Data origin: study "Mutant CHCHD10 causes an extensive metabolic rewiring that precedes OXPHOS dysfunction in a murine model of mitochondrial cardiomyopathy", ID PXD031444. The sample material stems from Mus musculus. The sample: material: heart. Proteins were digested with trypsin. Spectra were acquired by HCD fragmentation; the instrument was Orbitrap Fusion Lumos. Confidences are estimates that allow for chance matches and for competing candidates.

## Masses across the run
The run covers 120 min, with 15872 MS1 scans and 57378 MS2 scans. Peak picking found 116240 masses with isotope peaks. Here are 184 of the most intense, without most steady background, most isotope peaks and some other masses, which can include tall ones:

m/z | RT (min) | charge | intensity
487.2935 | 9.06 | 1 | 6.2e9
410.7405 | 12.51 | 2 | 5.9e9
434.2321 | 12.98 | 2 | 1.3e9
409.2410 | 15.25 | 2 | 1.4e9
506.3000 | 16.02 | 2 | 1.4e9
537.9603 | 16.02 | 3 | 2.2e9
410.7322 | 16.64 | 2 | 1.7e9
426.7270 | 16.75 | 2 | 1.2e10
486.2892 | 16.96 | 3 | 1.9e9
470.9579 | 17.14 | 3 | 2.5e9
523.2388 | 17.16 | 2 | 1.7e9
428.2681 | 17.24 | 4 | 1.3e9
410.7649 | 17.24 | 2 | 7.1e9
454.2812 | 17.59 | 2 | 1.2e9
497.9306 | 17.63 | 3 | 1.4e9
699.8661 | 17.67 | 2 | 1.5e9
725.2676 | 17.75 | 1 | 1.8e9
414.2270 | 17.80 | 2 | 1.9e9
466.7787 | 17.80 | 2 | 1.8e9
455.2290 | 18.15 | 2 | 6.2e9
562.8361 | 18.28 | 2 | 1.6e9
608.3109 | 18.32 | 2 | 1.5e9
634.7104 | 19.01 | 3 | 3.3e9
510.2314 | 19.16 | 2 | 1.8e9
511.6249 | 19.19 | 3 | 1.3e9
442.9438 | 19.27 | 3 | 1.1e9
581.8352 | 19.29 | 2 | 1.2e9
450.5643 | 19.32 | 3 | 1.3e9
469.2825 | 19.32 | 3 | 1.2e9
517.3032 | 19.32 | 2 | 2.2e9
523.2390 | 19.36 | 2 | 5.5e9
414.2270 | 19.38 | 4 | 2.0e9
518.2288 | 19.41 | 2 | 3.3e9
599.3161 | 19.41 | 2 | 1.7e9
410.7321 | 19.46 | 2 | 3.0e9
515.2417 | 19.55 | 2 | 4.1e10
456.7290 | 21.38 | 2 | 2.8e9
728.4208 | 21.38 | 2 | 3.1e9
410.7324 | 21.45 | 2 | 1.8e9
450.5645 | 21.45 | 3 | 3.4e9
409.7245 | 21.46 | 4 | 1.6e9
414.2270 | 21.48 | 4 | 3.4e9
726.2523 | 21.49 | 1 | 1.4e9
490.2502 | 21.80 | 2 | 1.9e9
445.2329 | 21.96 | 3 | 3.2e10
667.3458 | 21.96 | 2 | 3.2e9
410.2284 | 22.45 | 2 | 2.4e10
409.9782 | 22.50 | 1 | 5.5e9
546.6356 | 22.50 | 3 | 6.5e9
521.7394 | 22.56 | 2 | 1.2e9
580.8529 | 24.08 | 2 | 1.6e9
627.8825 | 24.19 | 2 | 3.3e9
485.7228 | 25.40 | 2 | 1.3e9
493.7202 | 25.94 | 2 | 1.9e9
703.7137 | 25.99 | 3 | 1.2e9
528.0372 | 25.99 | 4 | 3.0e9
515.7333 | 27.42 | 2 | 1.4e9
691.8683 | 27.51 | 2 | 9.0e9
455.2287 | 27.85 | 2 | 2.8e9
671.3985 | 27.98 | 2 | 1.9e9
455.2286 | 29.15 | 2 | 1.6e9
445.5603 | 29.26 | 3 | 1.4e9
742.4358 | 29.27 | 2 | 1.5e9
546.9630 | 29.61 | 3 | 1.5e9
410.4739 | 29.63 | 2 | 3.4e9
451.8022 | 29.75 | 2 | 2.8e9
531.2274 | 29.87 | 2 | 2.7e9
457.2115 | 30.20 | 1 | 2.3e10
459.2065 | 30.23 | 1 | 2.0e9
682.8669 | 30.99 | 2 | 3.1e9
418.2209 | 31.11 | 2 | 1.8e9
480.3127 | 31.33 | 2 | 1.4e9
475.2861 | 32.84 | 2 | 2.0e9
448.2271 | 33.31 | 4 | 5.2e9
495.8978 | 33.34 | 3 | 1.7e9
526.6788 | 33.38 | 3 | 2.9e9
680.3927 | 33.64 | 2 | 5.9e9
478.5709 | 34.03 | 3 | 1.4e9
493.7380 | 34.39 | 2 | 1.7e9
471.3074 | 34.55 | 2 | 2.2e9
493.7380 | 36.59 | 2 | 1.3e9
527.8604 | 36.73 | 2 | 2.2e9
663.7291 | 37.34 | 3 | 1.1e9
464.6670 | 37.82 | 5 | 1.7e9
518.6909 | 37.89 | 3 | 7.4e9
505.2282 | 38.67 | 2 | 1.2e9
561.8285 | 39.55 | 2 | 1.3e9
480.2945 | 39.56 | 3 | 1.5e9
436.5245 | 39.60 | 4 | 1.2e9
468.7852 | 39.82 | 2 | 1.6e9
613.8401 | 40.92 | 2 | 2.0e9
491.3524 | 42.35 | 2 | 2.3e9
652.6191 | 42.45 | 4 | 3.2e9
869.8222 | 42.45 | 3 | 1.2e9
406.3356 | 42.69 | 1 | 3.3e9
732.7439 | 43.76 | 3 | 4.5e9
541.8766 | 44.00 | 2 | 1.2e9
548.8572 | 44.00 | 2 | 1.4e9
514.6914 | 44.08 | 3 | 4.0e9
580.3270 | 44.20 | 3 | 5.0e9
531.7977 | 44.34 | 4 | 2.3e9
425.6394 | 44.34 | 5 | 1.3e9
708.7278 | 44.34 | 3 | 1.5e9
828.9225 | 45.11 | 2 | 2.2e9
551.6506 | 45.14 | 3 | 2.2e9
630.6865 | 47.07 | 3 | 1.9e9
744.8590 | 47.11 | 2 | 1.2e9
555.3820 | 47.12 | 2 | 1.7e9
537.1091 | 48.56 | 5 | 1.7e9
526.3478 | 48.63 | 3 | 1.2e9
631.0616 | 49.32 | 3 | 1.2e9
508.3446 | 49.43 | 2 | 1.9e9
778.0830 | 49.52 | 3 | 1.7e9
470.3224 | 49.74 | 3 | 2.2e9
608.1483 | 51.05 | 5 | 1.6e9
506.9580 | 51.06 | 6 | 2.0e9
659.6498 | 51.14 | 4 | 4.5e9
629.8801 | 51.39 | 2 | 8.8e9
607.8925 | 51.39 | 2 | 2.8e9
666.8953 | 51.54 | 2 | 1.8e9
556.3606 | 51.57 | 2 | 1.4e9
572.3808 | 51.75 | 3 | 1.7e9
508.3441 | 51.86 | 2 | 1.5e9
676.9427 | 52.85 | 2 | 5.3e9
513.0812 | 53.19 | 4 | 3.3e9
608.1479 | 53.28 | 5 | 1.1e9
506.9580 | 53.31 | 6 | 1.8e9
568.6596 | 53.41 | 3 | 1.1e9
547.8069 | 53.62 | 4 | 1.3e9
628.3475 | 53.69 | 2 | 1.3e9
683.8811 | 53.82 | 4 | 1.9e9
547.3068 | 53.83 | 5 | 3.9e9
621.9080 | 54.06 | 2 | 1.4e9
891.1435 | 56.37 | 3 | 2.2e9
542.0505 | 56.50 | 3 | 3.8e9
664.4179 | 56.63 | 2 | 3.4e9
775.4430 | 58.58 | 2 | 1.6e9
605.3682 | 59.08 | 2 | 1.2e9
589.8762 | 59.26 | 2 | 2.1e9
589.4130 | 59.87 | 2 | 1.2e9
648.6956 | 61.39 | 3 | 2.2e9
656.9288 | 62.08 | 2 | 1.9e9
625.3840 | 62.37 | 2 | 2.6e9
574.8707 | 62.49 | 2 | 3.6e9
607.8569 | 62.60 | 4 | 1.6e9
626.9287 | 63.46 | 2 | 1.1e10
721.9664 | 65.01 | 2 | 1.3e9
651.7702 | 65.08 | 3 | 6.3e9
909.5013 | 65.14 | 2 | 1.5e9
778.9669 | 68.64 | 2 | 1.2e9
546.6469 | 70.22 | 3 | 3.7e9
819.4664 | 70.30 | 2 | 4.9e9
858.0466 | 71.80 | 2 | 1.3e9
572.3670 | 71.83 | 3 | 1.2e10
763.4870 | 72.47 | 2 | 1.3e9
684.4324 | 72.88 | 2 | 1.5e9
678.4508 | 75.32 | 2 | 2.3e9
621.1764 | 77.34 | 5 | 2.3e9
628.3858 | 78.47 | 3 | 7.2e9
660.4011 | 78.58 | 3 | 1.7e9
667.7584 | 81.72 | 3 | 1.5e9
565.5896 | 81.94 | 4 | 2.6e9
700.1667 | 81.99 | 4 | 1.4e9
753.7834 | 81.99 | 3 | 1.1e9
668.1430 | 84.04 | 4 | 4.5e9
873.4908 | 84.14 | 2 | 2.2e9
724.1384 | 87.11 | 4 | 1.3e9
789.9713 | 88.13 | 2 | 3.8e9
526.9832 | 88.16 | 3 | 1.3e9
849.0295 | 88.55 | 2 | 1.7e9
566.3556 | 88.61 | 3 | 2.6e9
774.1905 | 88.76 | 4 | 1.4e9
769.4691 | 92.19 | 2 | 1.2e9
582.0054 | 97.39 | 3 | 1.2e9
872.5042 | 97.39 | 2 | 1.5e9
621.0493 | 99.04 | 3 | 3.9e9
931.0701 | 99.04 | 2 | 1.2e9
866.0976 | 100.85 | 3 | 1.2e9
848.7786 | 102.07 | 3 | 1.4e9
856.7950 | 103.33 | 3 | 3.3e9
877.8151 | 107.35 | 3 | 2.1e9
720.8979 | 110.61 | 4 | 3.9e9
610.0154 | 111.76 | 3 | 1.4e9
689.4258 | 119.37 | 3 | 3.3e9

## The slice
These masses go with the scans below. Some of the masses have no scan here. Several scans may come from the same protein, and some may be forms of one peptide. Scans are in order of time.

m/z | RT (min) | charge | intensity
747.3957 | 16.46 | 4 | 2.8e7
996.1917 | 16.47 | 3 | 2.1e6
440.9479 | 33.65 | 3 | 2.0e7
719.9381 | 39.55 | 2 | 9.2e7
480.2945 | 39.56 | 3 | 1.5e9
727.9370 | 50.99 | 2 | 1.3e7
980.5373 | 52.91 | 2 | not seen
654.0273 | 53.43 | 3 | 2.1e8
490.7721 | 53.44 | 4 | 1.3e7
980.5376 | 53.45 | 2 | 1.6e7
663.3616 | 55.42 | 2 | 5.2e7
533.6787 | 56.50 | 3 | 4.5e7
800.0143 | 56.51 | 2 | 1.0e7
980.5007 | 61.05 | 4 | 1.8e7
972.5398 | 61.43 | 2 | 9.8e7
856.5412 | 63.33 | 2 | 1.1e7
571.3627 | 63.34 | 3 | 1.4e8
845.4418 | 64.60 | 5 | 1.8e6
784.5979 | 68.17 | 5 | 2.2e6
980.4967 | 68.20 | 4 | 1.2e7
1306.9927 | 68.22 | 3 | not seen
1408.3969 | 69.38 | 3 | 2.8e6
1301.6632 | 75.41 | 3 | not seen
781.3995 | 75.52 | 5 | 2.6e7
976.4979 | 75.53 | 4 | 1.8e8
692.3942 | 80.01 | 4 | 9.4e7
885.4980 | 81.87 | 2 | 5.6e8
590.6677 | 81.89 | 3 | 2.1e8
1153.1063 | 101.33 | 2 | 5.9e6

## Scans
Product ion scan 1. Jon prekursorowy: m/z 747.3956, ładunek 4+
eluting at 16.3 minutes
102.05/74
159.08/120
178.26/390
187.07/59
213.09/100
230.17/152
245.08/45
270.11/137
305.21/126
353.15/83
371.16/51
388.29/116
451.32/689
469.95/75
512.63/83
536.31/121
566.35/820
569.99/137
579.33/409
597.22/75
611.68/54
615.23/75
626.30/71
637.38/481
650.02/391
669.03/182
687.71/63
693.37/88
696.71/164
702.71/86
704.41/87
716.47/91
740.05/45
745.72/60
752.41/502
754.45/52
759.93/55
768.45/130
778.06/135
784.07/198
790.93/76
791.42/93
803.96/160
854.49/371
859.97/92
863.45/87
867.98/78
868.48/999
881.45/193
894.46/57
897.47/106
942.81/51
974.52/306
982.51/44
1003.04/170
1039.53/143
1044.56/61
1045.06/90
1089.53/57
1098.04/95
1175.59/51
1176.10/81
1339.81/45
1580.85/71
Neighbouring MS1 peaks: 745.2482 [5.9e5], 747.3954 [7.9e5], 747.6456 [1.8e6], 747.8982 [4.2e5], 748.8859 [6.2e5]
Explained peaks:
y1+ +K(tmtpro) 451.32
y2+ +D 566.35
y3+ +A 637.38
y4+ +D 752.41
y5+ +E 881.45
y6+ +T 982.51
y7+ +G 1039.53
y9++ +PD 626.30
b6++ 704.41
b6+++ 469.95
b7++ +Q 768.45
b7+++ 512.63
b8++ +A 803.96
b8+++ 536.31
b9++ +E 868.48
b9+++ 579.33
b10+++ +P 611.68
b11++ +D 974.52
b11+++ 650.02
b12++ +G 1003.04
b12+++ 669.03
b13+++ +T 702.71
b14+++ +E 745.72
b15++ +D 1175.59
b15+++ 784.07
y5-H2O+ 863.45
b7-NH3++ 759.93
b9-NH3++ 859.97
b13-H2O++ 1044.56
internal-GT 159.08
internal-DA 187.07
internal-PD 213.09
internal-ED 245.08
internal-PDG 270.11
internal-PDGT 371.16
internal-PDGTED 615.23
E immonium 102.05
tag ion 305.21
b13-H2O++ iso1 1045.06
b15++ iso1 1176.10
Likeliest peptide: (tmtpro)-QK(tmtpro)QREEQAEPDGTEDADK(tmtpro) (confidence 0.99)
From: Myosin-6 (Myh6, Q02566)

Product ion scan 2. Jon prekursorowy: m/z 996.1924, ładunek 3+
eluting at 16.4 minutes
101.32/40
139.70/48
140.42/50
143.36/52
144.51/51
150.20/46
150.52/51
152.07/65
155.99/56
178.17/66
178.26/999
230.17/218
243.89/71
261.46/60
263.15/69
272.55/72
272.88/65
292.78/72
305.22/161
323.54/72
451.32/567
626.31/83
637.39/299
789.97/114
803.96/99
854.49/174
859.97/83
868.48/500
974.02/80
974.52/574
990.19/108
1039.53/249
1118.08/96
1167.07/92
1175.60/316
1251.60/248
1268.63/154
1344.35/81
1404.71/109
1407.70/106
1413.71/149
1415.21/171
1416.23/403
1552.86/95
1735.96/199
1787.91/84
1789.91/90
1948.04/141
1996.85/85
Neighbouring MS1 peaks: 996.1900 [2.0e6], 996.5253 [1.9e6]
The same neutral mass as scan 1, at another charge and at about the same time. The peaks in common include that scan's b8++, b9++, b11++, b15++, y1+, y3+, y7+ and y9++.
Explained peaks:
y1+ +K(tmtpro) 451.32
y3+ +AD 637.39
y7+ 1039.53
y9+ +PD 1251.60
y9++ 626.31
b8++ 803.96
b9+ +E 1735.96
b9++ 868.48
b11+ +PD 1948.04
b11++ 974.52
b14++ +GTE 1118.08
b15++ +D 1175.60
b17++ +AD 1268.63
b9-NH3++ 859.97
b15-NH3++ 1167.07
p-H2O+++ 990.19
tag ion 305.22
Likeliest peptide: (tmtpro)-QK(tmtpro)QREEQAEPDGTEDADK(tmtpro) (confidence 0.90)
From: Myosin-6 (Myh6, Q02566)

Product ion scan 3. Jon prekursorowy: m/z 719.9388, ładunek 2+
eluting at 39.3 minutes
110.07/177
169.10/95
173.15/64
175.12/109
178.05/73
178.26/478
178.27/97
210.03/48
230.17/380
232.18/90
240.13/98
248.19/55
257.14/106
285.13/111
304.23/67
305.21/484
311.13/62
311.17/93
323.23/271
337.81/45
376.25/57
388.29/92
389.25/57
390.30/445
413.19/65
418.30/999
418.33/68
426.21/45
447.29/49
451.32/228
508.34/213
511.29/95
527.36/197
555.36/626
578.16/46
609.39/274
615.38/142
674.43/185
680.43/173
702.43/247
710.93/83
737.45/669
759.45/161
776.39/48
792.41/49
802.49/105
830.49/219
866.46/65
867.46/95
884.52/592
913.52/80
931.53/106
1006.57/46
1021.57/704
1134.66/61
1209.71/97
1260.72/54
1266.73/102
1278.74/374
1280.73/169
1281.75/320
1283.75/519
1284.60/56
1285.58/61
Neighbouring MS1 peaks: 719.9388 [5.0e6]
Explained peaks:
y1+ +K(tmtpro) 451.32
y2+ +G 508.34
y3+ +T 609.39
y4+ +A 680.43
y5+ +G 737.45
y6+ +F 884.52
y7+ +H 1021.57
y7++ 511.29
b1+ +(tmtpro)-I 418.30
b2+ +H 555.36
b3+ +F 702.43
b4+ +G 759.45
b5+ +A 830.49
b6+ +T 931.53
b6-H2O+ 913.52
a1+ 390.30
a2+ 527.36
a3+ 674.43
a5+ 802.49
p-H2O++ 710.93
internal-HF-CO 257.14
internal-HF 285.13
internal-HFGA 413.19
H immonium 110.07
tag ion 305.21
Likeliest peptide: (tmtpro)-IHFGATGK(tmtpro) (confidence 0.99)
From: Myosin-6 (Myh6, Q02566) (or a close relative)

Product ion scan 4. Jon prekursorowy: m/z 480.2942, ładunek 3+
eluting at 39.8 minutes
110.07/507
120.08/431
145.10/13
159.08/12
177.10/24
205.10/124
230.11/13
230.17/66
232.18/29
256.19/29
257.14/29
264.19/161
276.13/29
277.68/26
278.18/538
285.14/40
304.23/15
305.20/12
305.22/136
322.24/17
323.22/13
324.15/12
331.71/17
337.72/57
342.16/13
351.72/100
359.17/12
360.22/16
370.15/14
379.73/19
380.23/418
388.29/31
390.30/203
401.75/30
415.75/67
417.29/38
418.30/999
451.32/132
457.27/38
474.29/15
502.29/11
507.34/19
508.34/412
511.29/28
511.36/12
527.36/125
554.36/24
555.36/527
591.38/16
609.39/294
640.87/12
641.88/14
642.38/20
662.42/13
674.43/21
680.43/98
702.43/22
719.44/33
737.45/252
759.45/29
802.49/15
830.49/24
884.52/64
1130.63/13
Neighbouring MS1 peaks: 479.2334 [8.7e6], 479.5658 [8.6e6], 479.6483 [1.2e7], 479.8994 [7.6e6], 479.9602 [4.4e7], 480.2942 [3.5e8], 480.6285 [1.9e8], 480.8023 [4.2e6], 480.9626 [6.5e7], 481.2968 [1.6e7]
Same neutral mass as scan 3, in a different charge state and at about the same time. Shared peaks include scan 3's b5+, y1+, y2+, y3+, y4+, y5+, y6+ and y7++.
Explained peaks:
y1+ +K(tmtpro) 451.32
y2+ +G 508.34
y3+ +T 609.39
y3++ 305.20
y4+ +A 680.43
y5+ +G 737.45
y6+ +F 884.52
y7++ +H 511.29
b1+ +(tmtpro)-I 418.30
b2+ +H 555.36
b2++ 278.18
b3+ +F 702.43
b3++ 351.72
b4+ +G 759.45
b4++ 380.23
b5+ +A 830.49
b5++ 415.75
y3-H2O+ 591.38
y4-H2O+ 662.42
y4-H2O++ 331.71
y5-H2O+ 719.44
y5-H2O++ 360.22
y7-H2O++ 502.29
b6-H2O++ 457.27
a1+ 390.30
a2+ 527.36
a3+ 674.43
a5+ 802.49
p-H2O+++ 474.29
internal-TG 159.08
internal-FG-CO 177.10
internal-FG 205.10
internal-GAT 230.11
internal-HF-CO 257.14
internal-FGA 276.13
internal-HF 285.14
internal-HFG 342.16
H immonium 110.07
F immonium 120.08
tag ion 305.22
Likeliest peptide: (tmtpro)-IHFGATGK(tmtpro) (confidence 0.99)
From: Myosin-6 (Myh6, Q02566) (or a close relative)

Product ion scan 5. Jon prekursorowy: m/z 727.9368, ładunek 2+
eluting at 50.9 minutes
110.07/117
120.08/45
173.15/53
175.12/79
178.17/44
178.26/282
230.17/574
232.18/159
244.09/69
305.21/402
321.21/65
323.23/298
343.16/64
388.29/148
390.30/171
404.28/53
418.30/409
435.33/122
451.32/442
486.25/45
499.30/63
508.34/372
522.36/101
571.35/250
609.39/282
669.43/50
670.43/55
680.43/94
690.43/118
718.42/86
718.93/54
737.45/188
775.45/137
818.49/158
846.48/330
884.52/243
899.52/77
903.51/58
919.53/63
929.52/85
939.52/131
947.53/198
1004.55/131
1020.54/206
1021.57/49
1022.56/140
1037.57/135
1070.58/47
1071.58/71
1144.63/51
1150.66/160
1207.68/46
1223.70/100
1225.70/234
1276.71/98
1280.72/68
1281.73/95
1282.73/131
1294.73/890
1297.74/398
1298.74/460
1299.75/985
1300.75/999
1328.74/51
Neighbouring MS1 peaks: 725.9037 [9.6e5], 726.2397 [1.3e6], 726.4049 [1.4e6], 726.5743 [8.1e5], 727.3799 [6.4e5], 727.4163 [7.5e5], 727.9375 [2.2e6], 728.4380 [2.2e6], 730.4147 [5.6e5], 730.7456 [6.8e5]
Compared with scan 3, this peptide measures about 16.00 Da heavier. Shared peaks include that scan's b1+, y1+, y2+, y3+, y4+, y5+ and y6+. Moved by the same mass: that scan's b2+ to 571.35, b3+ to 718.42, b4+ to 775.45, b5+ to 846.48, b6+ to 947.53.
Explained peaks:
y1+ +K(tmtpro) 451.32
y2+ +G 508.34
y3+ +T 609.39
y4+ +A 680.43
y5+ +G 737.45
y6+ +F 884.52
y7+ +H(ox) 1037.57
b1+ +(tmtpro)-I 418.30
b2+ +H(ox) 571.35
b3+ +F 718.42
b4+ +G 775.45
b5+ +A 846.48
b6+ +T 947.53
b7+ +G 1004.55
y7-NH3+ 1020.54
b6-H2O+ 929.52
a1+ 390.30
a3+ 690.43
a5+ 818.49
a6+ 919.53
p-H2O++ 718.93
H immonium 110.07
F immonium 120.08
tag ion 305.21
Likeliest peptide: (tmtpro)-IH(ox)FGATGK(tmtpro) (confidence 0.90)
From: Myosin-6 (Myh6, Q02566) (or a close relative)

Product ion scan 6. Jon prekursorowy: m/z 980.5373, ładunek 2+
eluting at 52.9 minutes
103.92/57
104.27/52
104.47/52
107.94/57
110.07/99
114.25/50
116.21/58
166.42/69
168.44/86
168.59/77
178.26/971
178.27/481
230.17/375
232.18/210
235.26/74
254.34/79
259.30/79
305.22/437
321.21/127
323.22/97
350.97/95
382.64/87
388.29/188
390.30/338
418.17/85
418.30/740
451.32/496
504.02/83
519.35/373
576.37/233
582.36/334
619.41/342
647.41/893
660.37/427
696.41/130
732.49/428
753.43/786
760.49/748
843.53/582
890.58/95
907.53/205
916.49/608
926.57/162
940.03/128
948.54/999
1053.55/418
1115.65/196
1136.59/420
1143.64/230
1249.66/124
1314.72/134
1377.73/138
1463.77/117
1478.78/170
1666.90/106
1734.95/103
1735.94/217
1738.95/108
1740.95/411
Explained peaks:
y1+ +K(tmtpro) 451.32
y2+ +M 582.36
y3+ +N 696.41
y4+ +G 753.43
y5+ +Y 916.49
y6+ +H 1053.55
b1+ +(tmtpro)-L 418.30
b2+ +T 519.35
b3+ +G 576.37
b4+ +A 647.41
b5+ +I 760.49
b6+ +M(ox) 907.53
y7-CH4SO+ 1136.59
y10-CH4SO+ 1377.73
y11-CH4SO+ 1478.78
b6-CH4SO+ 843.53
b8-CH4SO+ 1143.64
b10-CH4SO+ 1314.72
a1+ 390.30
a4+ 619.41
a5+ 732.49
p-CH4SO++ 948.54
H immonium 110.07
tag ion 305.22
Likeliest peptide: (tmtpro)-LTGAIM(ox)HYGNMK(tmtpro) (confidence 0.99)
From: Myosin-6 (Myh6, Q02566)

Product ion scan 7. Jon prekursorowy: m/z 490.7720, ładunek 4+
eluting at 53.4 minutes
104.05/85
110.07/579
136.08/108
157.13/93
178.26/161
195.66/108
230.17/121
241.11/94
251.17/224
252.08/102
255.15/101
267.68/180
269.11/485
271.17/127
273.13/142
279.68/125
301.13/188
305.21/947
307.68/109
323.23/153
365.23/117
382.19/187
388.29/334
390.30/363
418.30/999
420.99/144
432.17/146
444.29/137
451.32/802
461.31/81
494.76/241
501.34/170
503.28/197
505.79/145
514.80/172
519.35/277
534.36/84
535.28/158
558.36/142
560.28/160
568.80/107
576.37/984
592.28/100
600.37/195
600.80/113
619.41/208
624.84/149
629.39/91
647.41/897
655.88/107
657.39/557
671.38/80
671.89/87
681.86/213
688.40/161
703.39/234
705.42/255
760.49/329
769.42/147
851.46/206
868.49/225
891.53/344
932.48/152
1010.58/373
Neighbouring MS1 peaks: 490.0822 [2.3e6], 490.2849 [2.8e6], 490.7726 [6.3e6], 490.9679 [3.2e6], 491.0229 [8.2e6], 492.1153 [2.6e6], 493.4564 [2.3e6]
The same neutral mass as scan 6, at another charge and at about the same time. A modification may sit on another residue here, which would move the fragments between the two sites. Recurring here: that scan's b1+, b2+, b3+, b4+, b5+ and y1+.
Explained peaks:
y1+ +K(tmtpro) 451.32
y4+ +GNM(ox) 769.42
y5+ +Y 932.48
y6++ +H 535.28
y7++ +M 600.80
b1+ +(tmtpro)-L 418.30
b2+ +T 519.35
b3+ +G 576.37
b4+ +A 647.41
b5+ +I 760.49
b6+ +M 891.53
b7++ +H 514.80
b9++ +YG 624.84
b10++ +N 681.86
y2-CH4SO+ 534.36
y4-CH4SO+ 705.42
y5-CH4SO+ 868.49
y6-CH4SO++ 503.28
y7-CH4SO++ 568.80
y7-NH3++ 592.28
b2-H2O+ 501.34
b3-H2O+ 558.36
b4-H2O+ 629.39
b7-H2O+ 1010.58
b7-H2O++ 505.79
a1+ 390.30
a4+ 619.41
internal-MH-CO 241.11
internal-MH 269.11
internal-HY-CO 273.13
internal-HY 301.13
internal-IMH 382.19
internal-MHY 432.17
M immonium 104.05
H immonium 110.07
Y immonium 136.08
tag ion 305.21
Likeliest peptide: (tmtpro)-LTGAIMHYGNM(ox)K(tmtpro) (confidence 0.99)
From: Myosin-6 (Myh6, Q02566)

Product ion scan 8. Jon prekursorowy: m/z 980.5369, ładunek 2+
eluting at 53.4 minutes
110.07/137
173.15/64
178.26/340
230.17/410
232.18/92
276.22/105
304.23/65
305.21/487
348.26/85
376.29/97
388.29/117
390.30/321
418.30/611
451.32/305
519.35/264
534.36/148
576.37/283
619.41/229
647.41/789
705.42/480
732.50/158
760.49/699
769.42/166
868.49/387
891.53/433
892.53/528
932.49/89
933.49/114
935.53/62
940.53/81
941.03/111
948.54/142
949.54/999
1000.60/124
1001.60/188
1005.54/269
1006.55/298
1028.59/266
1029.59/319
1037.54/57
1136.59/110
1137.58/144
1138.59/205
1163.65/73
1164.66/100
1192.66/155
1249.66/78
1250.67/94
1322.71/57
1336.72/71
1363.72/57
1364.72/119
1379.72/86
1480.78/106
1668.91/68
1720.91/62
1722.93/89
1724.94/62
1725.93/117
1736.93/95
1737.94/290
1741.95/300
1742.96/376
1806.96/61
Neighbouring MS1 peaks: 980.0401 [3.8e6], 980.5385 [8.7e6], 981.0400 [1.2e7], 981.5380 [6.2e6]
The same neutral mass as scan 7, in a different charge state and at about the same time. Recurring here: scan 7's b2+, b3+, b4+, b5+, b6+, y1+, y4+ and y5+.
Explained peaks:
y1+ +K(tmtpro) 451.32
y4+ +GNM(ox) 769.42
y5+ +Y 932.49
b1+ +(tmtpro)-L 418.30
b2+ +T 519.35
b3+ +G 576.37
b4+ +A 647.41
b5+ +I 760.49
b6+ +M 891.53
b7+ +H 1028.59
y2-CH4SO+ 534.36
y4-CH4SO+ 705.42
y5-CH4SO+ 868.49
y6-CH4SO+ 1005.54
y7-CH4SO+ 1136.59
y8-CH4SO+ 1249.66
a1+ 390.30
a4+ 619.41
a5+ 732.50
a7+ 1000.60
p-CH4SO++ 948.54
H immonium 110.07
tag ion 305.21
y6-CH4SO+ iso1 1006.55
b7+ iso1 1029.59
y7-CH4SO+ iso1 1137.58
y8-CH4SO+ iso1 1250.67
Likeliest peptide: (tmtpro)-LTGAIMHYGNM(ox)K(tmtpro) (confidence 0.99)
From: Myosin-6 (Myh6, Q02566)

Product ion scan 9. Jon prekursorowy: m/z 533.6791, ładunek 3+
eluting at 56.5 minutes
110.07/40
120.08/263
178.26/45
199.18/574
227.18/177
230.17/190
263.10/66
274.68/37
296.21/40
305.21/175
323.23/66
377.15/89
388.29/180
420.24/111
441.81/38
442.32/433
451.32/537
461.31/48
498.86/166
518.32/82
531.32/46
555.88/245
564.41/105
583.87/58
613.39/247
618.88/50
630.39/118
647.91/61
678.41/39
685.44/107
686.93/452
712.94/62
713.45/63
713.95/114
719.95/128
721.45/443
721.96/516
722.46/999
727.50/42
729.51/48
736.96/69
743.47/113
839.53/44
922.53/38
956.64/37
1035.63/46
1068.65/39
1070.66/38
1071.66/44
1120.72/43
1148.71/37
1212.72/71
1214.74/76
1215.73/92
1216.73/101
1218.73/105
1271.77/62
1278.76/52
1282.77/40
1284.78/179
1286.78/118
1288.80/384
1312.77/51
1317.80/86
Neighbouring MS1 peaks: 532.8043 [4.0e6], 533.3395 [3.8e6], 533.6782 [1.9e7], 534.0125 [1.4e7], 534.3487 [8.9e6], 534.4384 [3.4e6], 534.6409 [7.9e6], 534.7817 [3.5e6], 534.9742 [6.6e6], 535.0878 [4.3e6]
Explained peaks:
y1+ +K(tmtpro) 451.32
y2+ +L 564.41
y4+ +FQ 839.53
b2++ +(tmtpro)-SR 274.68
b6+ 1035.63
b6++ 518.32
b7+ +L 1148.71
b2-NH3+ 531.32
b3-NH3+ 630.39
b4-NH3+ 743.47
a7+ 1120.72
F immonium 120.08
tag ion 305.21
Likeliest peptide: (tmtpro)-SRVIFQLK(tmtpro) (confidence 0.98)
From: Myosin-6 (Myh6, Q02566) (or a close relative)

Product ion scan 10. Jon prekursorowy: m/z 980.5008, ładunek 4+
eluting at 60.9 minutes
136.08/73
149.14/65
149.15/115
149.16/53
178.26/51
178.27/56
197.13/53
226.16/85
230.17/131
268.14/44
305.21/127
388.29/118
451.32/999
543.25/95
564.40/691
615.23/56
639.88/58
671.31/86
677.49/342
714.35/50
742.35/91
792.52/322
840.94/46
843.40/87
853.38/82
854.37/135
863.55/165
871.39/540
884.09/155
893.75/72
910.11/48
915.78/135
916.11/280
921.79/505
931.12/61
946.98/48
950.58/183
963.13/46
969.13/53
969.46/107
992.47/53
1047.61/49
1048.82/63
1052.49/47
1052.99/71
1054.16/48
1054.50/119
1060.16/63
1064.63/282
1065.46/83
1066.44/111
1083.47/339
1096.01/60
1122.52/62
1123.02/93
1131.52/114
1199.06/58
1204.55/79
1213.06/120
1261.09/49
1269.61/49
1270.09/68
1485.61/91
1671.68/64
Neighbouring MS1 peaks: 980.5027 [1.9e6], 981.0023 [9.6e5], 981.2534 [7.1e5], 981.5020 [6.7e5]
Explained peaks:
y1+ +K(tmtpro) 451.32
y2+ +L 564.40
y3+ +L 677.49
y4+ +D 792.52
y5+ +A 863.55
y6+ +S 950.58
y7+ +N 1064.63
b4+ 543.25
b5+ +Q 671.31
b6+ +A 742.35
b7+ +E 871.39
b9+ +PD 1083.47
b13+ 1485.61
b15+ +AD 1671.68
b16++ +K(tmtpro) 1052.49
b17++ +S 1096.01
b18++ +A 1131.52
b19++ +Y 1213.06
b20++ +L 1269.61
y7-NH3+ 1047.61
b2-NH3+ 268.14
b7-H2O+ 853.38
b7-NH3+ 854.37
b9-H2O+ 1065.46
b9-NH3+ 1066.44
b18-H2O++ 1122.52
b18-NH3++ 1123.02
b19-NH3++ 1204.55
b20-NH3++ 1261.09
a6+ 714.35
a7+ 843.40
internal-PDGTED 615.23
Y immonium 136.08
tag ion 305.21
b16++ iso1 1052.99
Likeliest peptide: QREEQAEPDGTEDADK(tmtpro)SAYLM(ox)GLNSADLLK(tmtpro) (confidence 0.99)
From: Myosin-6 (Myh6, Q02566)

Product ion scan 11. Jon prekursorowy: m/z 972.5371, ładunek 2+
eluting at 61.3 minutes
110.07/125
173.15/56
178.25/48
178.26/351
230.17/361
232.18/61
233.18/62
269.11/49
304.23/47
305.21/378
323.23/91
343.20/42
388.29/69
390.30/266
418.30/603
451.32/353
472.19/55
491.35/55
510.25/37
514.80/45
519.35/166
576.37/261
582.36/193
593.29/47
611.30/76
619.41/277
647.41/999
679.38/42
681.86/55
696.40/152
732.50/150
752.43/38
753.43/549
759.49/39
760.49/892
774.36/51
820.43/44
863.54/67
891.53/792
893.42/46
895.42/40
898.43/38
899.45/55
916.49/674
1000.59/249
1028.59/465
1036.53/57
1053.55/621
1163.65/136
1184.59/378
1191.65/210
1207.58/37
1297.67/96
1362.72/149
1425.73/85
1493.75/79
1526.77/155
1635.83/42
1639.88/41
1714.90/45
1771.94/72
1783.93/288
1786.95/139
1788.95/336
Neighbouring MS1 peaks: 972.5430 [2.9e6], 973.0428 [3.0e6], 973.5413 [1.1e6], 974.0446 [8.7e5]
Compared with scan 7, this peptide measures about 16.00 Da lighter. Shared peaks include scan 7's b2+, b3+, b4+, b5+, b6+, b7++, b10++ and y1+. Moved by the same mass: scan 7's y4+ to 753.43, y5+ to 916.49.
Explained peaks:
y1+ +K(tmtpro) 451.32
y2+ +M 582.36
y3+ +N 696.40
y4+ +G 753.43
y5+ +Y 916.49
y6+ +H 1053.55
y7+ +M 1184.59
y8+ +I 1297.67
y10+ +GA 1425.73
y11+ +T 1526.77
b1+ +(tmtpro)-L 418.30
b2+ +T 519.35
b3+ +G 576.37
b4+ +A 647.41
b5+ +I 760.49
b6+ +M 891.53
b7+ +H 1028.59
b7++ 514.80
b8+ +Y 1191.65
b10+ +GN 1362.72
b10++ 681.86
b11+ +M 1493.75
y3-NH3+ 679.38
y6-NH3+ 1036.53
a1+ 390.30
a2+ 491.35
a4+ 619.41
a5+ 732.50
a6+ 863.54
a7+ 1000.59
a8+ 1163.65
internal-MH 269.11
internal-TGAI 343.20
internal-HYGN 472.19
H immonium 110.07
tag ion 305.21
Likeliest peptide: (tmtpro)-LTGAIMHYGNMK(tmtpro) (confidence 0.99)
From: Myosin-6 (Myh6, Q02566)

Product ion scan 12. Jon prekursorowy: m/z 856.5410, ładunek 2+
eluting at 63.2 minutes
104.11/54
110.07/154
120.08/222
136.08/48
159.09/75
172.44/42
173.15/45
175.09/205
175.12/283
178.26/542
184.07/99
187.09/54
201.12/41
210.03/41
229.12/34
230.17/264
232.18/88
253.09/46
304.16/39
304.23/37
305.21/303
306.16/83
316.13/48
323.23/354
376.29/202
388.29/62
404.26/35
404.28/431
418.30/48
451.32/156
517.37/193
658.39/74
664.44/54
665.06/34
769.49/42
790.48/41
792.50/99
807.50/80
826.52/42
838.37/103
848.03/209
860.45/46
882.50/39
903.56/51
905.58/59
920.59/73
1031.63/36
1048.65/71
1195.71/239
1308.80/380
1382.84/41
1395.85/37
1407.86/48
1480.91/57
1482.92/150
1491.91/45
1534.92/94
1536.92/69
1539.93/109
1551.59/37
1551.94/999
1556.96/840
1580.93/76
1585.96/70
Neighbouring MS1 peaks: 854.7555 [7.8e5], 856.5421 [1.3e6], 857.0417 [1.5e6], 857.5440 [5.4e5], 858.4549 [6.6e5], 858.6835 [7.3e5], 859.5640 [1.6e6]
Explained peaks:
y1+ +R 175.12
y2+ +E 304.16
y4+ +K(tmtpro)A 807.50
y4++ 404.26
y5+ +L 920.59
y6+ +Q 1048.65
y7+ +F 1195.71
y8+ +I 1308.80
b1+ +(tmtpro)-V 404.28
b2+ +I 517.37
b3+ +F 664.44
b4+ +Q 792.50
b5+ +L 905.58
b8++ +K(tmtpro)AE 769.49
y4-NH3+ 790.48
y5-NH3+ 903.56
a1+ 376.29
p-NH3++ 848.03
F immonium 120.08
tag ion 305.21
Likeliest peptide: (tmtpro)-VIFQLK(tmtpro)AER (confidence 0.99)
From: Myosin-6 (Myh6, Q02566) (or a close relative)

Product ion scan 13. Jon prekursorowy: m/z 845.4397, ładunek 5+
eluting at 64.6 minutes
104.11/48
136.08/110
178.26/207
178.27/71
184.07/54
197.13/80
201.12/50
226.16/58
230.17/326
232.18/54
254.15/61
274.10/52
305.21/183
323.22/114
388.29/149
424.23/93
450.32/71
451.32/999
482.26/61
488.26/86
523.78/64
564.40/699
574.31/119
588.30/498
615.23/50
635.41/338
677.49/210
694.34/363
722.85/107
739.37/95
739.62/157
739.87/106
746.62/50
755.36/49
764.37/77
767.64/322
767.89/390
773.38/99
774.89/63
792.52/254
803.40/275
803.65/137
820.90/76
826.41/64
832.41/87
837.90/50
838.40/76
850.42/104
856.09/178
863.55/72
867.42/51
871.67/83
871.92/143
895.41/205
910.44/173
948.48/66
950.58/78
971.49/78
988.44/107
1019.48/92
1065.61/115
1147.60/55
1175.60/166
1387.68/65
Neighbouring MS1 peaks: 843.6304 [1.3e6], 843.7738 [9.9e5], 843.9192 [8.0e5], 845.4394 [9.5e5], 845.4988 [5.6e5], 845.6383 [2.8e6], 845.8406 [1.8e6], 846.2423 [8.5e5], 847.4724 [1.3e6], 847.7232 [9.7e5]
Relative to scan 10, the neutral mass is about 304.19 Da heavier. The peaks in common include scan 10's y1+, y2+, y3+, y4+, y5+ and y6+. Moved by the same mass: scan 10's b7+ to 1175.60, b9+ to 1387.68.
Explained peaks:
y1+ +K(tmtpro) 451.32
y2+ +L 564.40
y3+ +L 677.49
y4+ +D 792.52
y5+ +A 863.55
y6+ +S 950.58
b4++ 424.23
b5++ +Q 488.26
b6++ +A 523.78
b7+ +E 1175.60
b7++ 588.30
b9+ +PD 1387.68
b9++ 694.34
b10++ +G 722.85
b11++ +T 773.38
b12++ +E 837.90
b13++ +D 895.41
b15++ +AD 988.44
b16+++ +K(tmtpro) 803.40
b17+++ +S 832.41
b18+++ +A 856.09
b19+++ +Y 910.44
b11-H2O++ 764.37
a7+ 1147.60
internal-DGT 274.10
internal-PDGTED 615.23
Y immonium 136.08
tag ion 305.21
b12++ iso1 838.40
Likeliest peptide: (tmtpro)-QREEQAEPDGTEDADK(tmtpro)SAYLM(ox)GLNSADLLK(tmtpro) (confidence 0.99)
From: Myosin-6 (Myh6, Q02566)

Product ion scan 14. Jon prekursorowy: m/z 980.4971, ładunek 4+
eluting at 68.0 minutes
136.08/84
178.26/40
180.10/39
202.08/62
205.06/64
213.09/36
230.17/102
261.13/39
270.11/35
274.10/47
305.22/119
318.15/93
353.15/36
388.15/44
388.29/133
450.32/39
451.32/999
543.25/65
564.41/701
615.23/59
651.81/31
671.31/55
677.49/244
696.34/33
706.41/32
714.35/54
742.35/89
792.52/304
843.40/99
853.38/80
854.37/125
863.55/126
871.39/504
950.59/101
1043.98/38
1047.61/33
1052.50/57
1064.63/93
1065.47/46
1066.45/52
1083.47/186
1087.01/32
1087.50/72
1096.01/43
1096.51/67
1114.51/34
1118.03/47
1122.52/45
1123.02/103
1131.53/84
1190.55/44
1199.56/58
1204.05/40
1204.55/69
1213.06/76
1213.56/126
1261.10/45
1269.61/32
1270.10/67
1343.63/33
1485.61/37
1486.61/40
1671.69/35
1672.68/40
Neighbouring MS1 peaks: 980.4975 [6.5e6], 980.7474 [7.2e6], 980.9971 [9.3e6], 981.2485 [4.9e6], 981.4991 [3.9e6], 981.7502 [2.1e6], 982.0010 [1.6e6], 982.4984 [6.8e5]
The same precursor as scan 10, but 7 min later. Shared peaks include scan 10's b20++, y1+, y2+, y3+, y4+, y5+, y6+ and y7+.
Explained peaks:
y1+ +K(tmtpro) 451.32
y2+ +L 564.41
y3+ +L 677.49
y4+ +D 792.52
y5+ +A 863.55
y6+ +S 950.59
y7+ +N 1064.63
b4+ 543.25
b5+ +Q 671.31
b6+ +A 742.35
b7+ +E 871.39
b9+ +PD 1083.47
b13+ 1485.61
b15+ +AD 1671.69
b16++ +K(tmtpro) 1052.50
b17++ +S 1096.01
b18++ +A 1131.53
b19++ +Y 1213.06
b20++ +L 1269.61
y7-NH3+ 1047.61
b7-H2O+ 853.38
b7-NH3+ 854.37
b9-H2O+ 1065.47
b9-NH3+ 1066.45
b16-NH3++ 1043.98
b17-H2O++ 1087.01
b17-NH3++ 1087.50
b18-H2O++ 1122.52
b18-NH3++ 1123.02
b19-H2O++ 1204.05
b19-NH3++ 1204.55
b20-NH3++ 1261.10
a6+ 714.35
a7+ 843.40
internal-NS 202.08
internal-M(ox)G 205.06
internal-PD 213.09
internal-LM(ox) 261.13
internal-PDG 270.11
internal-DGT 274.10
internal-LM(ox)G 318.15
internal-NSAD 388.15
internal-PDGTED 615.23
internal-ADK(tmtpro)S 706.41
Y immonium 136.08
tag ion 305.22
b17++ iso1 1096.51
b19++ iso1 1213.56
b20++ iso1 1270.10
b13+ iso1 1486.61
b15+ iso1 1672.68
Likeliest peptide: QREEQAEPDGTEDADK(tmtpro)SAYLM(ox)GLNSADLLK(tmtpro) (confidence 0.99)
From: Myosin-6 (Myh6, Q02566)

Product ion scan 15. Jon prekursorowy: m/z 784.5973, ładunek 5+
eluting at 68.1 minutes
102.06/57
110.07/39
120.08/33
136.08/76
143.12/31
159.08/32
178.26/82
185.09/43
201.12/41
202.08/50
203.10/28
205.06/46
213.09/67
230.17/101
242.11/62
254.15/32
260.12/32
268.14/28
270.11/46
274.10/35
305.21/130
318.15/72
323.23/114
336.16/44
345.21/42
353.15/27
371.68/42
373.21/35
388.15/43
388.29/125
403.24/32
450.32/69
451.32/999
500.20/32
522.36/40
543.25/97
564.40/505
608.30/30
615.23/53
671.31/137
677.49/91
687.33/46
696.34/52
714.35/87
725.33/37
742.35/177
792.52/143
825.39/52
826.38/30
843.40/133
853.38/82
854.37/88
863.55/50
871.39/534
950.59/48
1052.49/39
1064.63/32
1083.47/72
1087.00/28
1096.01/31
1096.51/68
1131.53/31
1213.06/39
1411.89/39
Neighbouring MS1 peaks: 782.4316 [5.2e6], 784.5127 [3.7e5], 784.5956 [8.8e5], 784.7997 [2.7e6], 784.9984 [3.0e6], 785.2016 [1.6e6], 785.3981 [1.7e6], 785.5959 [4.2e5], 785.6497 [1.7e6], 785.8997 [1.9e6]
Same neutral mass as scan 14, in a different charge state and at about the same time. The peaks in common include scan 14's b19++, y1+, y2+, y3+, y4+, y5+, y6+ and y7+.
Explained peaks:
y1+ +K(tmtpro) 451.32
y2+ +L 564.40
y3+ +L 677.49
y4+ +D 792.52
y5+ +A 863.55
y6+ +S 950.59
y7+ +N 1064.63
b4+ 543.25
b5+ +Q 671.31
b5++ 336.16
b6+ +A 742.35
b6++ 371.68
b7+ +E 871.39
b9+ +PD 1083.47
b16++ 1052.49
b17++ +S 1096.01
b18++ +A 1131.53
b19++ +Y 1213.06
b2-NH3+ 268.14
b6-NH3+ 725.33
b7-H2O+ 853.38
b7-NH3+ 854.37
b17-H2O++ 1087.00
a6+ 714.35
a7+ 843.40
internal-GT 159.08
internal-PD-CO 185.09
internal-NS 202.08
internal-M(ox)G 205.06
internal-PD 213.09
internal-PDG 270.11
internal-DGT 274.10
internal-LM(ox)G 318.15
internal-NSAD 388.15
internal-PDGTE 500.20
internal-PDGTED 615.23
E immonium 102.06
Y immonium 136.08
tag ion 305.21
b17++ iso1 1096.51
Likeliest peptide: QREEQAEPDGTEDADK(tmtpro)SAYLM(ox)GLNSADLLK(tmtpro) (confidence 0.99)
From: Myosin-6 (Myh6, Q02566)

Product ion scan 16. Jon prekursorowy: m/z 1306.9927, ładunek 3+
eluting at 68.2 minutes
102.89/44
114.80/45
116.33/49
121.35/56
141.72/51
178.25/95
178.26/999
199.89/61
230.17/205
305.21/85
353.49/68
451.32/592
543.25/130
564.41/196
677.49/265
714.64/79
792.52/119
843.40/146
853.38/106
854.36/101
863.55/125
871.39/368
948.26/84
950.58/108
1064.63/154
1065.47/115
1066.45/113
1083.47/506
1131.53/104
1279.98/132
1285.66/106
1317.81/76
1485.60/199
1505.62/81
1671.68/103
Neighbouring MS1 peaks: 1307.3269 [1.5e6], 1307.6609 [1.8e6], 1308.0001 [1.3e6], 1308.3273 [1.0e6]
Same neutral mass as scan 14, at another charge and at about the same time. Recurring here: scan 14's b18++, y1+, y2+, y3+, y4+, y5+, y6+ and y7+.
Explained peaks:
y1+ +K(tmtpro) 451.32
y2+ +L 564.41
y3+ +L 677.49
y4+ +D 792.52
y5+ +A 863.55
y6+ +S 950.58
y7+ +N 1064.63
b4+ 543.25
b7+ +QAE 871.39
b9+ +PD 1083.47
b13+ 1485.60
b15+ +AD 1671.68
b18++ +K(tmtpro)SA 1131.53
b7-H2O+ 853.38
b7-NH3+ 854.36
b9-H2O+ 1065.47
b9-NH3+ 1066.45
a7+ 843.40
p-CH4SO+++ 1285.66
tag ion 305.21
Likeliest peptide: QREEQAEPDGTEDADK(tmtpro)SAYLM(ox)GLNSADLLK(tmtpro) (confidence 0.90)
From: Myosin-6 (Myh6, Q02566)

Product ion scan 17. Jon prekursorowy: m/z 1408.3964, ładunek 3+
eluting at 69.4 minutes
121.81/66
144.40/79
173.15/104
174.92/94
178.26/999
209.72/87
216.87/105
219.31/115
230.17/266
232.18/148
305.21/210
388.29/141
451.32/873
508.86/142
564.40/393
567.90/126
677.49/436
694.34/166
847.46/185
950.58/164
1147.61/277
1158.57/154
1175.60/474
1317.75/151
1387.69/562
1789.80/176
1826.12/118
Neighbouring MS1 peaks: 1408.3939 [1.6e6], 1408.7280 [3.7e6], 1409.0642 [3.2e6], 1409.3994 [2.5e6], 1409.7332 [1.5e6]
The same neutral mass as scan 13, at another charge, but 5 min later. Recurring here: scan 13's b7+, b9+, b9++, y1+, y2+, y3+ and y6+.
Explained peaks:
y1+ +K(tmtpro) 451.32
y2+ +L 564.40
y3+ +L 677.49
y6+ +SAD 950.58
b4+ 847.46
b7+ +QAE 1175.60
b9+ +PD 1387.69
b9++ 694.34
b13+ 1789.80
b7-NH3+ 1158.57
a7+ 1147.61
tag ion 305.21
Likeliest peptide: (tmtpro)-QREEQAEPDGTEDADK(tmtpro)SAYLM(ox)GLNSADLLK(tmtpro) (confidence 0.90)
From: Myosin-6 (Myh6, Q02566)

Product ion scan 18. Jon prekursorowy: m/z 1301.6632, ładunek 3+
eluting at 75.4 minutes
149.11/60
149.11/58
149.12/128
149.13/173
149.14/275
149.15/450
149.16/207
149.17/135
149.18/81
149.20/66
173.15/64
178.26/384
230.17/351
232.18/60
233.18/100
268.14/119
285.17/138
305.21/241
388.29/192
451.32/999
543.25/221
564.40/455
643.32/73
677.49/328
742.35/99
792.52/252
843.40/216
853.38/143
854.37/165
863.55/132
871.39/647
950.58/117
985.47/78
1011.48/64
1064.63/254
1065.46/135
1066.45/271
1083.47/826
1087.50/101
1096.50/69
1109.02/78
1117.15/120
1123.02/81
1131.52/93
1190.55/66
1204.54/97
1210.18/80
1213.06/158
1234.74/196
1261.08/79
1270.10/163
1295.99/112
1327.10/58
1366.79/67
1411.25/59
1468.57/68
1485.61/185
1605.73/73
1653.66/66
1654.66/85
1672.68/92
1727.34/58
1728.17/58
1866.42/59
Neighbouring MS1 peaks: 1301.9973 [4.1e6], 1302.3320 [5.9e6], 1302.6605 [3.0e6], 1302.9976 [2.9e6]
Against scan 15, the neutral mass is about 15.98 Da lighter. The peaks in common include scan 15's b19++, y1+, y2+, y3+, y4+, y5+, y6+ and y7+.
Explained peaks:
y1+ +K(tmtpro) 451.32
y2+ +L 564.40
y3+ +L 677.49
y4+ +D 792.52
y5+ +A 863.55
y6+ +S 950.58
y7+ +N 1064.63
y9+ +GL 1234.74
b2+ +QR 285.17
b4+ +EE 543.25
b6+ +QA 742.35
b7+ +E 871.39
b9+ +PD 1083.47
b13+ 1485.61
b18++ 1131.52
b19++ +Y 1213.06
b2-NH3+ 268.14
b7-H2O+ 853.38
b7-NH3+ 854.37
b9-H2O+ 1065.46
b9-NH3+ 1066.45
b15-H2O+ 1653.66
b15-NH3+ 1654.66
b17-NH3++ 1087.50
b18-NH3++ 1123.02
b19-NH3++ 1204.54
b20-NH3++ 1261.08
a7+ 843.40
p-NH3+++ 1295.99
tag ion 305.21
Likeliest peptide: QREEQAEPDGTEDADK(tmtpro)SAYLMGLNSADLLK(tmtpro) (confidence 0.99)
From: Myosin-6 (Myh6, Q02566)

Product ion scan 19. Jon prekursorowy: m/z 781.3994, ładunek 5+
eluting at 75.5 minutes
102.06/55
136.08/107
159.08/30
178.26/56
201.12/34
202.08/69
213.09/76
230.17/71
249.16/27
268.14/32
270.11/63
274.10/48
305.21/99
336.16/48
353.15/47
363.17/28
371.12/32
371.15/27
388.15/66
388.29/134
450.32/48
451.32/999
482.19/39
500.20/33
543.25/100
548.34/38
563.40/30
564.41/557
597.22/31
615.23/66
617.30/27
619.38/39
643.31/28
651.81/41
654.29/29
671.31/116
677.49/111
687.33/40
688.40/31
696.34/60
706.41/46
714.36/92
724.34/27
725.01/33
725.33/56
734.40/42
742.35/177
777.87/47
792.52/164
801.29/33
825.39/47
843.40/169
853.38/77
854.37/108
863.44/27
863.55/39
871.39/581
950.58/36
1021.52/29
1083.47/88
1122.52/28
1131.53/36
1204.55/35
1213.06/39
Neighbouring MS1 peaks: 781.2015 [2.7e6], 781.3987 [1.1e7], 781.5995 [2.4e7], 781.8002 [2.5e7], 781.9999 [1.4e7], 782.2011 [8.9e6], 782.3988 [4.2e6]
Same neutral mass as scan 18, at another charge and at about the same time. Shared peaks include that scan's b18++, b19++, y1+, y2+, y3+, y4+, y5+ and y6+.
Explained peaks:
y1+ +K(tmtpro) 451.32
y2+ +L 564.41
y3+ +L 677.49
y4+ +D 792.52
y5+ +A 863.55
y6+ +S 950.58
b4+ 543.25
b5+ +Q 671.31
b5++ 336.16
b6+ +A 742.35
b7+ +E 871.39
b9+ +PD 1083.47
b18++ 1131.53
b19++ +Y 1213.06
b2-NH3+ 268.14
b5-NH3+ 654.29
b6-H2O+ 724.34
b6-NH3++ 363.17
b7-H2O+ 853.38
b7-NH3+ 854.37
b18-H2O++ 1122.52
b19-NH3++ 1204.55
a5+ 643.31
a6+ 714.36
a7+ 843.40
internal-GT 159.08
internal-NS 202.08
internal-PD 213.09
internal-PDG 270.11
internal-DGT 274.10
internal-PDGT 371.15
internal-NSAD 388.15
internal-PDGTE 500.20
internal-DK(tmtpro) 548.34
internal-PDGTED 615.23
internal-ADK(tmtpro) 619.38
internal-ADK(tmtpro)S 706.41
internal-DADK(tmtpro) 734.40
E immonium 102.06
Y immonium 136.08
tag ion 305.21
Likeliest peptide: QREEQAEPDGTEDADK(tmtpro)SAYLMGLNSADLLK(tmtpro) (confidence 0.90)
From: Myosin-6 (Myh6, Q02566)

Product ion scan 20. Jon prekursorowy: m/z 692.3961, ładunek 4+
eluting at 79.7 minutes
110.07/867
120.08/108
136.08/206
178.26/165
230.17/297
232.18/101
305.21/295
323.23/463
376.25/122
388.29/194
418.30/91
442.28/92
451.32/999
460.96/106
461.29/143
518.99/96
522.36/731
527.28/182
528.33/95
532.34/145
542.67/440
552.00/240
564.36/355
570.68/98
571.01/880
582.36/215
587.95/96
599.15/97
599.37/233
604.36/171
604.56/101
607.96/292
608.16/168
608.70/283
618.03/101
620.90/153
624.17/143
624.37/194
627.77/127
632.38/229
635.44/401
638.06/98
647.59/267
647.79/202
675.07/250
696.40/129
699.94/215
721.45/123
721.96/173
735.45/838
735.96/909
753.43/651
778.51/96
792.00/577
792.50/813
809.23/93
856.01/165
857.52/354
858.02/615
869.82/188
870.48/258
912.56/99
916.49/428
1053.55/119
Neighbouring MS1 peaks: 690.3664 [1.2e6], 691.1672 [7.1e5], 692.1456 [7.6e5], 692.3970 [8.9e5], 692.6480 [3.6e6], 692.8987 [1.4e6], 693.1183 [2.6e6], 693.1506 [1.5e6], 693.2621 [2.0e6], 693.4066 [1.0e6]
Against scan 11, this peptide measures about 822.50 Da heavier. Shared peaks include that scan's y1+, y2+, y3+, y4+, y5+ and y6+.
Explained peaks:
y1+ +K(tmtpro) 451.32
y2+ +M 582.36
y3+ +N 696.40
y4+ +G 753.43
y5+ +Y 916.49
y6+ +H 1053.55
y6++ 527.28
b1+ +(tmtpro)-A 376.25
b3+ +GV 532.34
b5++ +YK(tmtpro) 564.36
b6++ +L 620.90
b8++ +TG 699.94
b9++ +A 735.45
b10++ +I 792.00
b11++ +M 857.52
H immonium 110.07
Y immonium 136.08
tag ion 305.21
b9++ iso1 735.96
b10++ iso1 792.50
b11++ iso1 858.02
Likeliest peptide: (tmtpro)-AGVYK(tmtpro)LTGAIMHYGNMK(tmtpro) (confidence 0.99)
From: Myosin-6 (Myh6, Q02566)

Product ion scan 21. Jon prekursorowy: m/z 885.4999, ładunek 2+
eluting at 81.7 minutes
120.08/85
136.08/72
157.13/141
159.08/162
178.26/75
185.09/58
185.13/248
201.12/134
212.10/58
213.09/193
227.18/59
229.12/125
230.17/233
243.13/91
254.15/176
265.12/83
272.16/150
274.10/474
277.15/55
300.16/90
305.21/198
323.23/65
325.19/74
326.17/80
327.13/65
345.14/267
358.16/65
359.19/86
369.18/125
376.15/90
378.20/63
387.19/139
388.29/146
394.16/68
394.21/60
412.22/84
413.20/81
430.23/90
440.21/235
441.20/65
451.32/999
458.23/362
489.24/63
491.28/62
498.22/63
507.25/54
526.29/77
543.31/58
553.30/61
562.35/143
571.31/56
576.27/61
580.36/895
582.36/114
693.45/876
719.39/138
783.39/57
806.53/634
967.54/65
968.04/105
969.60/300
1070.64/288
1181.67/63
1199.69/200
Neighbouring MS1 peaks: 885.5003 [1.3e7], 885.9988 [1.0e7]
Explained peaks:
y1+ +K(tmtpro) 451.32
y2+ +E 580.36
y3+ +L 693.45
y4+ +L 806.53
y5+ +Y 969.60
y6+ +T 1070.64
y7+ +E 1199.69
b2+ +LA 185.13
b3+ +S 272.16
b5+ +AD 458.23
b6+ +I 571.31
y2-H2O+ 562.35
y7-H2O+ 1181.67
b3-H2O+ 254.15
b4-H2O+ 325.19
b5-H2O+ 440.21
b6-H2O+ 553.30
b8-H2O+ 783.39
a2+ 157.13
a5+ 430.23
a6+ 543.31
internal-AS 159.08
internal-DI-CO 201.12
internal-LL 227.18
internal-DI 229.12
internal-IE 243.13
internal-TY 265.12
internal-SAD 274.10
internal-YL 277.15
internal-ADI 300.16
internal-ASAD 345.14
internal-DIE 358.16
internal-ETY-H2O 376.15
internal-TYL 378.20
internal-SADI 387.19
internal-ETY 394.16
internal-IETY 507.25
Y immonium 136.08
tag ion 305.21
Likeliest peptide: LASADIETYLLEK(tmtpro) (confidence 0.99)
From: Myosin-6 (Myh6, Q02566) (or a close relative)

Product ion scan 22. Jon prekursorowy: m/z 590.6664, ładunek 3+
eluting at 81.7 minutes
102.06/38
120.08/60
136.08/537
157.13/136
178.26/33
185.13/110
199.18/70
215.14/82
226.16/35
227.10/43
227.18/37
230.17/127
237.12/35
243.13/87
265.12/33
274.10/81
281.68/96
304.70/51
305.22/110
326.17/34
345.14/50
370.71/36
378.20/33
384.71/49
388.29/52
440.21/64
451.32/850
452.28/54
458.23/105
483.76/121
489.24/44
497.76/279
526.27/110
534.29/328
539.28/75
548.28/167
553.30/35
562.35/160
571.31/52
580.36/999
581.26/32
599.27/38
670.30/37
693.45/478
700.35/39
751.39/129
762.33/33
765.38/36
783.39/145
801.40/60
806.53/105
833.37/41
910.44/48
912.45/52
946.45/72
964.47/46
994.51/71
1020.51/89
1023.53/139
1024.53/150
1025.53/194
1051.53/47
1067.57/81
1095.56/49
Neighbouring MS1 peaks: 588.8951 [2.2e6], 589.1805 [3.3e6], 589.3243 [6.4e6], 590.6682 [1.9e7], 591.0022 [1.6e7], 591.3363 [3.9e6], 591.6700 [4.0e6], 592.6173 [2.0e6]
The same neutral mass as scan 21, in a different charge state and at about the same time. The peaks in common include that scan's b2+, b5+, b6+, y1+, y2+, y3+ and y4+.
Explained peaks:
y1+ +K(tmtpro) 451.32
y1++ 226.16
y2+ +E 580.36
y3+ +L 693.45
y4+ +L 806.53
b2+ +LA 185.13
b5+ +SAD 458.23
b6+ +I 571.31
b7+ +E 700.35
b8+ +T 801.40
b9+ +Y 964.47
y2-H2O+ 562.35
y2-H2O++ 281.68
b5-H2O+ 440.21
b6-H2O+ 553.30
b8-H2O+ 783.39
b9-H2O+ 946.45
a2+ 157.13
internal-LL-CO 199.18
internal-IE-CO 215.14
internal-LL 227.18
internal-TY-CO 237.12
internal-IE 243.13
internal-TY 265.12
internal-SAD 274.10
internal-ASAD 345.14
internal-TYL 378.20
E immonium 102.06
Y immonium 136.08
tag ion 305.22
Likeliest peptide: LASADIETYLLEK(tmtpro) (confidence 0.99)
From: Myosin-6 (Myh6, Q02566) (or a close relative)

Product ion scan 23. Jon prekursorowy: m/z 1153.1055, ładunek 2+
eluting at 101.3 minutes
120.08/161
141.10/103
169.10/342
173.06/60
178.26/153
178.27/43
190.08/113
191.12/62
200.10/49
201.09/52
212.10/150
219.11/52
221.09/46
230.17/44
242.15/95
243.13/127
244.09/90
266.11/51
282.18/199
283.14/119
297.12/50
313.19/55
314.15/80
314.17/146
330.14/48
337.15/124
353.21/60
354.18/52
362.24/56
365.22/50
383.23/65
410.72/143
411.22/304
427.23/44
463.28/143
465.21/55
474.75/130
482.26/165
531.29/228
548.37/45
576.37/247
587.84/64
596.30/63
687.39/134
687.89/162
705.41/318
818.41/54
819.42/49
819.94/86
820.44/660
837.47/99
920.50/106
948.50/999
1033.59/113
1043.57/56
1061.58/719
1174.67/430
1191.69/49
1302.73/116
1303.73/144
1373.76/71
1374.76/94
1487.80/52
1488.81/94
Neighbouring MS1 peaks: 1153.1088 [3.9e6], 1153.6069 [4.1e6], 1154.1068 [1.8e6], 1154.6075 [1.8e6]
Explained peaks:
y2+ +GN 190.08
y3+ +F 337.15
y8+ 818.41
b1+ +(tmtpro)-G 362.24
b2+ +T 463.28
b3+ +L 576.37
b4+ +E 705.41
b5+ +D 820.44
b6+ +Q 948.50
b7+ +I 1061.58
b8+ +I 1174.67
b9+ +Q 1302.73
b10+ +A 1373.76
b11+ +N 1487.80
y2-NH3+ 173.06
b7-H2O+ 1043.57
a3+ 548.37
a6+ 920.50
a7+ 1033.59
internal-PA-CO 141.10
internal-PA 169.10
internal-AF-CO 191.12
internal-QA 200.10
internal-EA 201.09
internal-NP 212.10
internal-AF 219.11
internal-QI 242.15
internal-LE 243.13
internal-DQ 244.09
internal-PAL 282.18
internal-ANP 283.14
internal-IQA 313.19
internal-QAN 314.15
internal-ALE 314.17
internal-ANPA 354.18
internal-PALE 411.22
internal-IQAN 427.23
internal-PALEA 482.26
F immonium 120.08
b9+ iso1 1303.73
b10+ iso1 1374.76
Likeliest peptide: (tmtpro)-GTLEDQIIQANPALEAFGN (confidence 0.99)
From: Myosin-6 (Myh6, Q02566) (or a close relative)

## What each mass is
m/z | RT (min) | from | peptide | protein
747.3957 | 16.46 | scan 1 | (tmtpro)-QK(tmtpro)QREEQAEPDGTEDADK(tmtpro) | Myh6
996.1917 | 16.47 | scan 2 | (tmtpro)-QK(tmtpro)QREEQAEPDGTEDADK(tmtpro) | Myh6
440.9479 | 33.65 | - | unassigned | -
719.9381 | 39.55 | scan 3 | (tmtpro)-IHFGATGK(tmtpro) | Myh6 (or a close relative)
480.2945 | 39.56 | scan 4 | (tmtpro)-IHFGATGK(tmtpro) | Myh6 (or a close relative)
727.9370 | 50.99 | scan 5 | (tmtpro)-IH(ox)FGATGK(tmtpro) | Myh6 (or a close relative)
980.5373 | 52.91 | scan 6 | (tmtpro)-LTGAIM(ox)HYGNMK(tmtpro) | Myh6
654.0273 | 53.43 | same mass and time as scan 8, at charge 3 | (tmtpro)-LTGAIMHYGNM(ox)K(tmtpro) | Myh6
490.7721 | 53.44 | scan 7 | (tmtpro)-LTGAIMHYGNM(ox)K(tmtpro) | Myh6
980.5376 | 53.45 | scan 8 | (tmtpro)-LTGAIMHYGNM(ox)K(tmtpro) | Myh6
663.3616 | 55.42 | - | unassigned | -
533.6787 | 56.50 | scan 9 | (tmtpro)-SRVIFQLK(tmtpro) | Myh6 (or a close relative)
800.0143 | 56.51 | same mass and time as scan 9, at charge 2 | (tmtpro)-SRVIFQLK(tmtpro) | Myh6 (or a close relative)
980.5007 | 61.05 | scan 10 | QREEQAEPDGTEDADK(tmtpro)SAYLM(ox)GLNSADLLK(tmtpro) | Myh6
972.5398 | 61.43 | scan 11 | (tmtpro)-LTGAIMHYGNMK(tmtpro) | Myh6
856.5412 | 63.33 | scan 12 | (tmtpro)-VIFQLK(tmtpro)AER | Myh6 (or a close relative)
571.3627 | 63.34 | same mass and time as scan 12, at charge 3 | (tmtpro)-VIFQLK(tmtpro)AER | Myh6 (or a close relative)
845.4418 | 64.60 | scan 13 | (tmtpro)-QREEQAEPDGTEDADK(tmtpro)SAYLM(ox)GLNSADLLK(tmtpro) | Myh6
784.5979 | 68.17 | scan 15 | QREEQAEPDGTEDADK(tmtpro)SAYLM(ox)GLNSADLLK(tmtpro) | Myh6
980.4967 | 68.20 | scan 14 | QREEQAEPDGTEDADK(tmtpro)SAYLM(ox)GLNSADLLK(tmtpro) | Myh6
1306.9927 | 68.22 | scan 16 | QREEQAEPDGTEDADK(tmtpro)SAYLM(ox)GLNSADLLK(tmtpro) | Myh6
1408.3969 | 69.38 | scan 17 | (tmtpro)-QREEQAEPDGTEDADK(tmtpro)SAYLM(ox)GLNSADLLK(tmtpro) | Myh6
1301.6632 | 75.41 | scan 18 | QREEQAEPDGTEDADK(tmtpro)SAYLMGLNSADLLK(tmtpro) | Myh6
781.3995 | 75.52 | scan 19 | QREEQAEPDGTEDADK(tmtpro)SAYLMGLNSADLLK(tmtpro) | Myh6
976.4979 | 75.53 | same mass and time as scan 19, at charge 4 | QREEQAEPDGTEDADK(tmtpro)SAYLMGLNSADLLK(tmtpro) | Myh6
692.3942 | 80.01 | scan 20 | (tmtpro)-AGVYK(tmtpro)LTGAIMHYGNMK(tmtpro) | Myh6
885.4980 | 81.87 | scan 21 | LASADIETYLLEK(tmtpro) | Myh6 (or a close relative)
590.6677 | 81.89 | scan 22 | LASADIETYLLEK(tmtpro) | Myh6 (or a close relative)
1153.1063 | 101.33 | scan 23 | (tmtpro)-GTLEDQIIQANPALEAFGN | Myh6 (or a close relative)

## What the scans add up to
- Scans 1, 2, 3, 4, 5, 6, 7, 8, 9, 10, 11, 12, 13, 14, 15, 16, 17, 18, 19, 20, 21, 22 and 23: 9 peptides of Myosin-6 (Myh6, Q02566). These scans cover residues 215-233, 251-282, 348-364 and 367-398 of its 1938 residues. 5 of the peptides could also come from a close relative.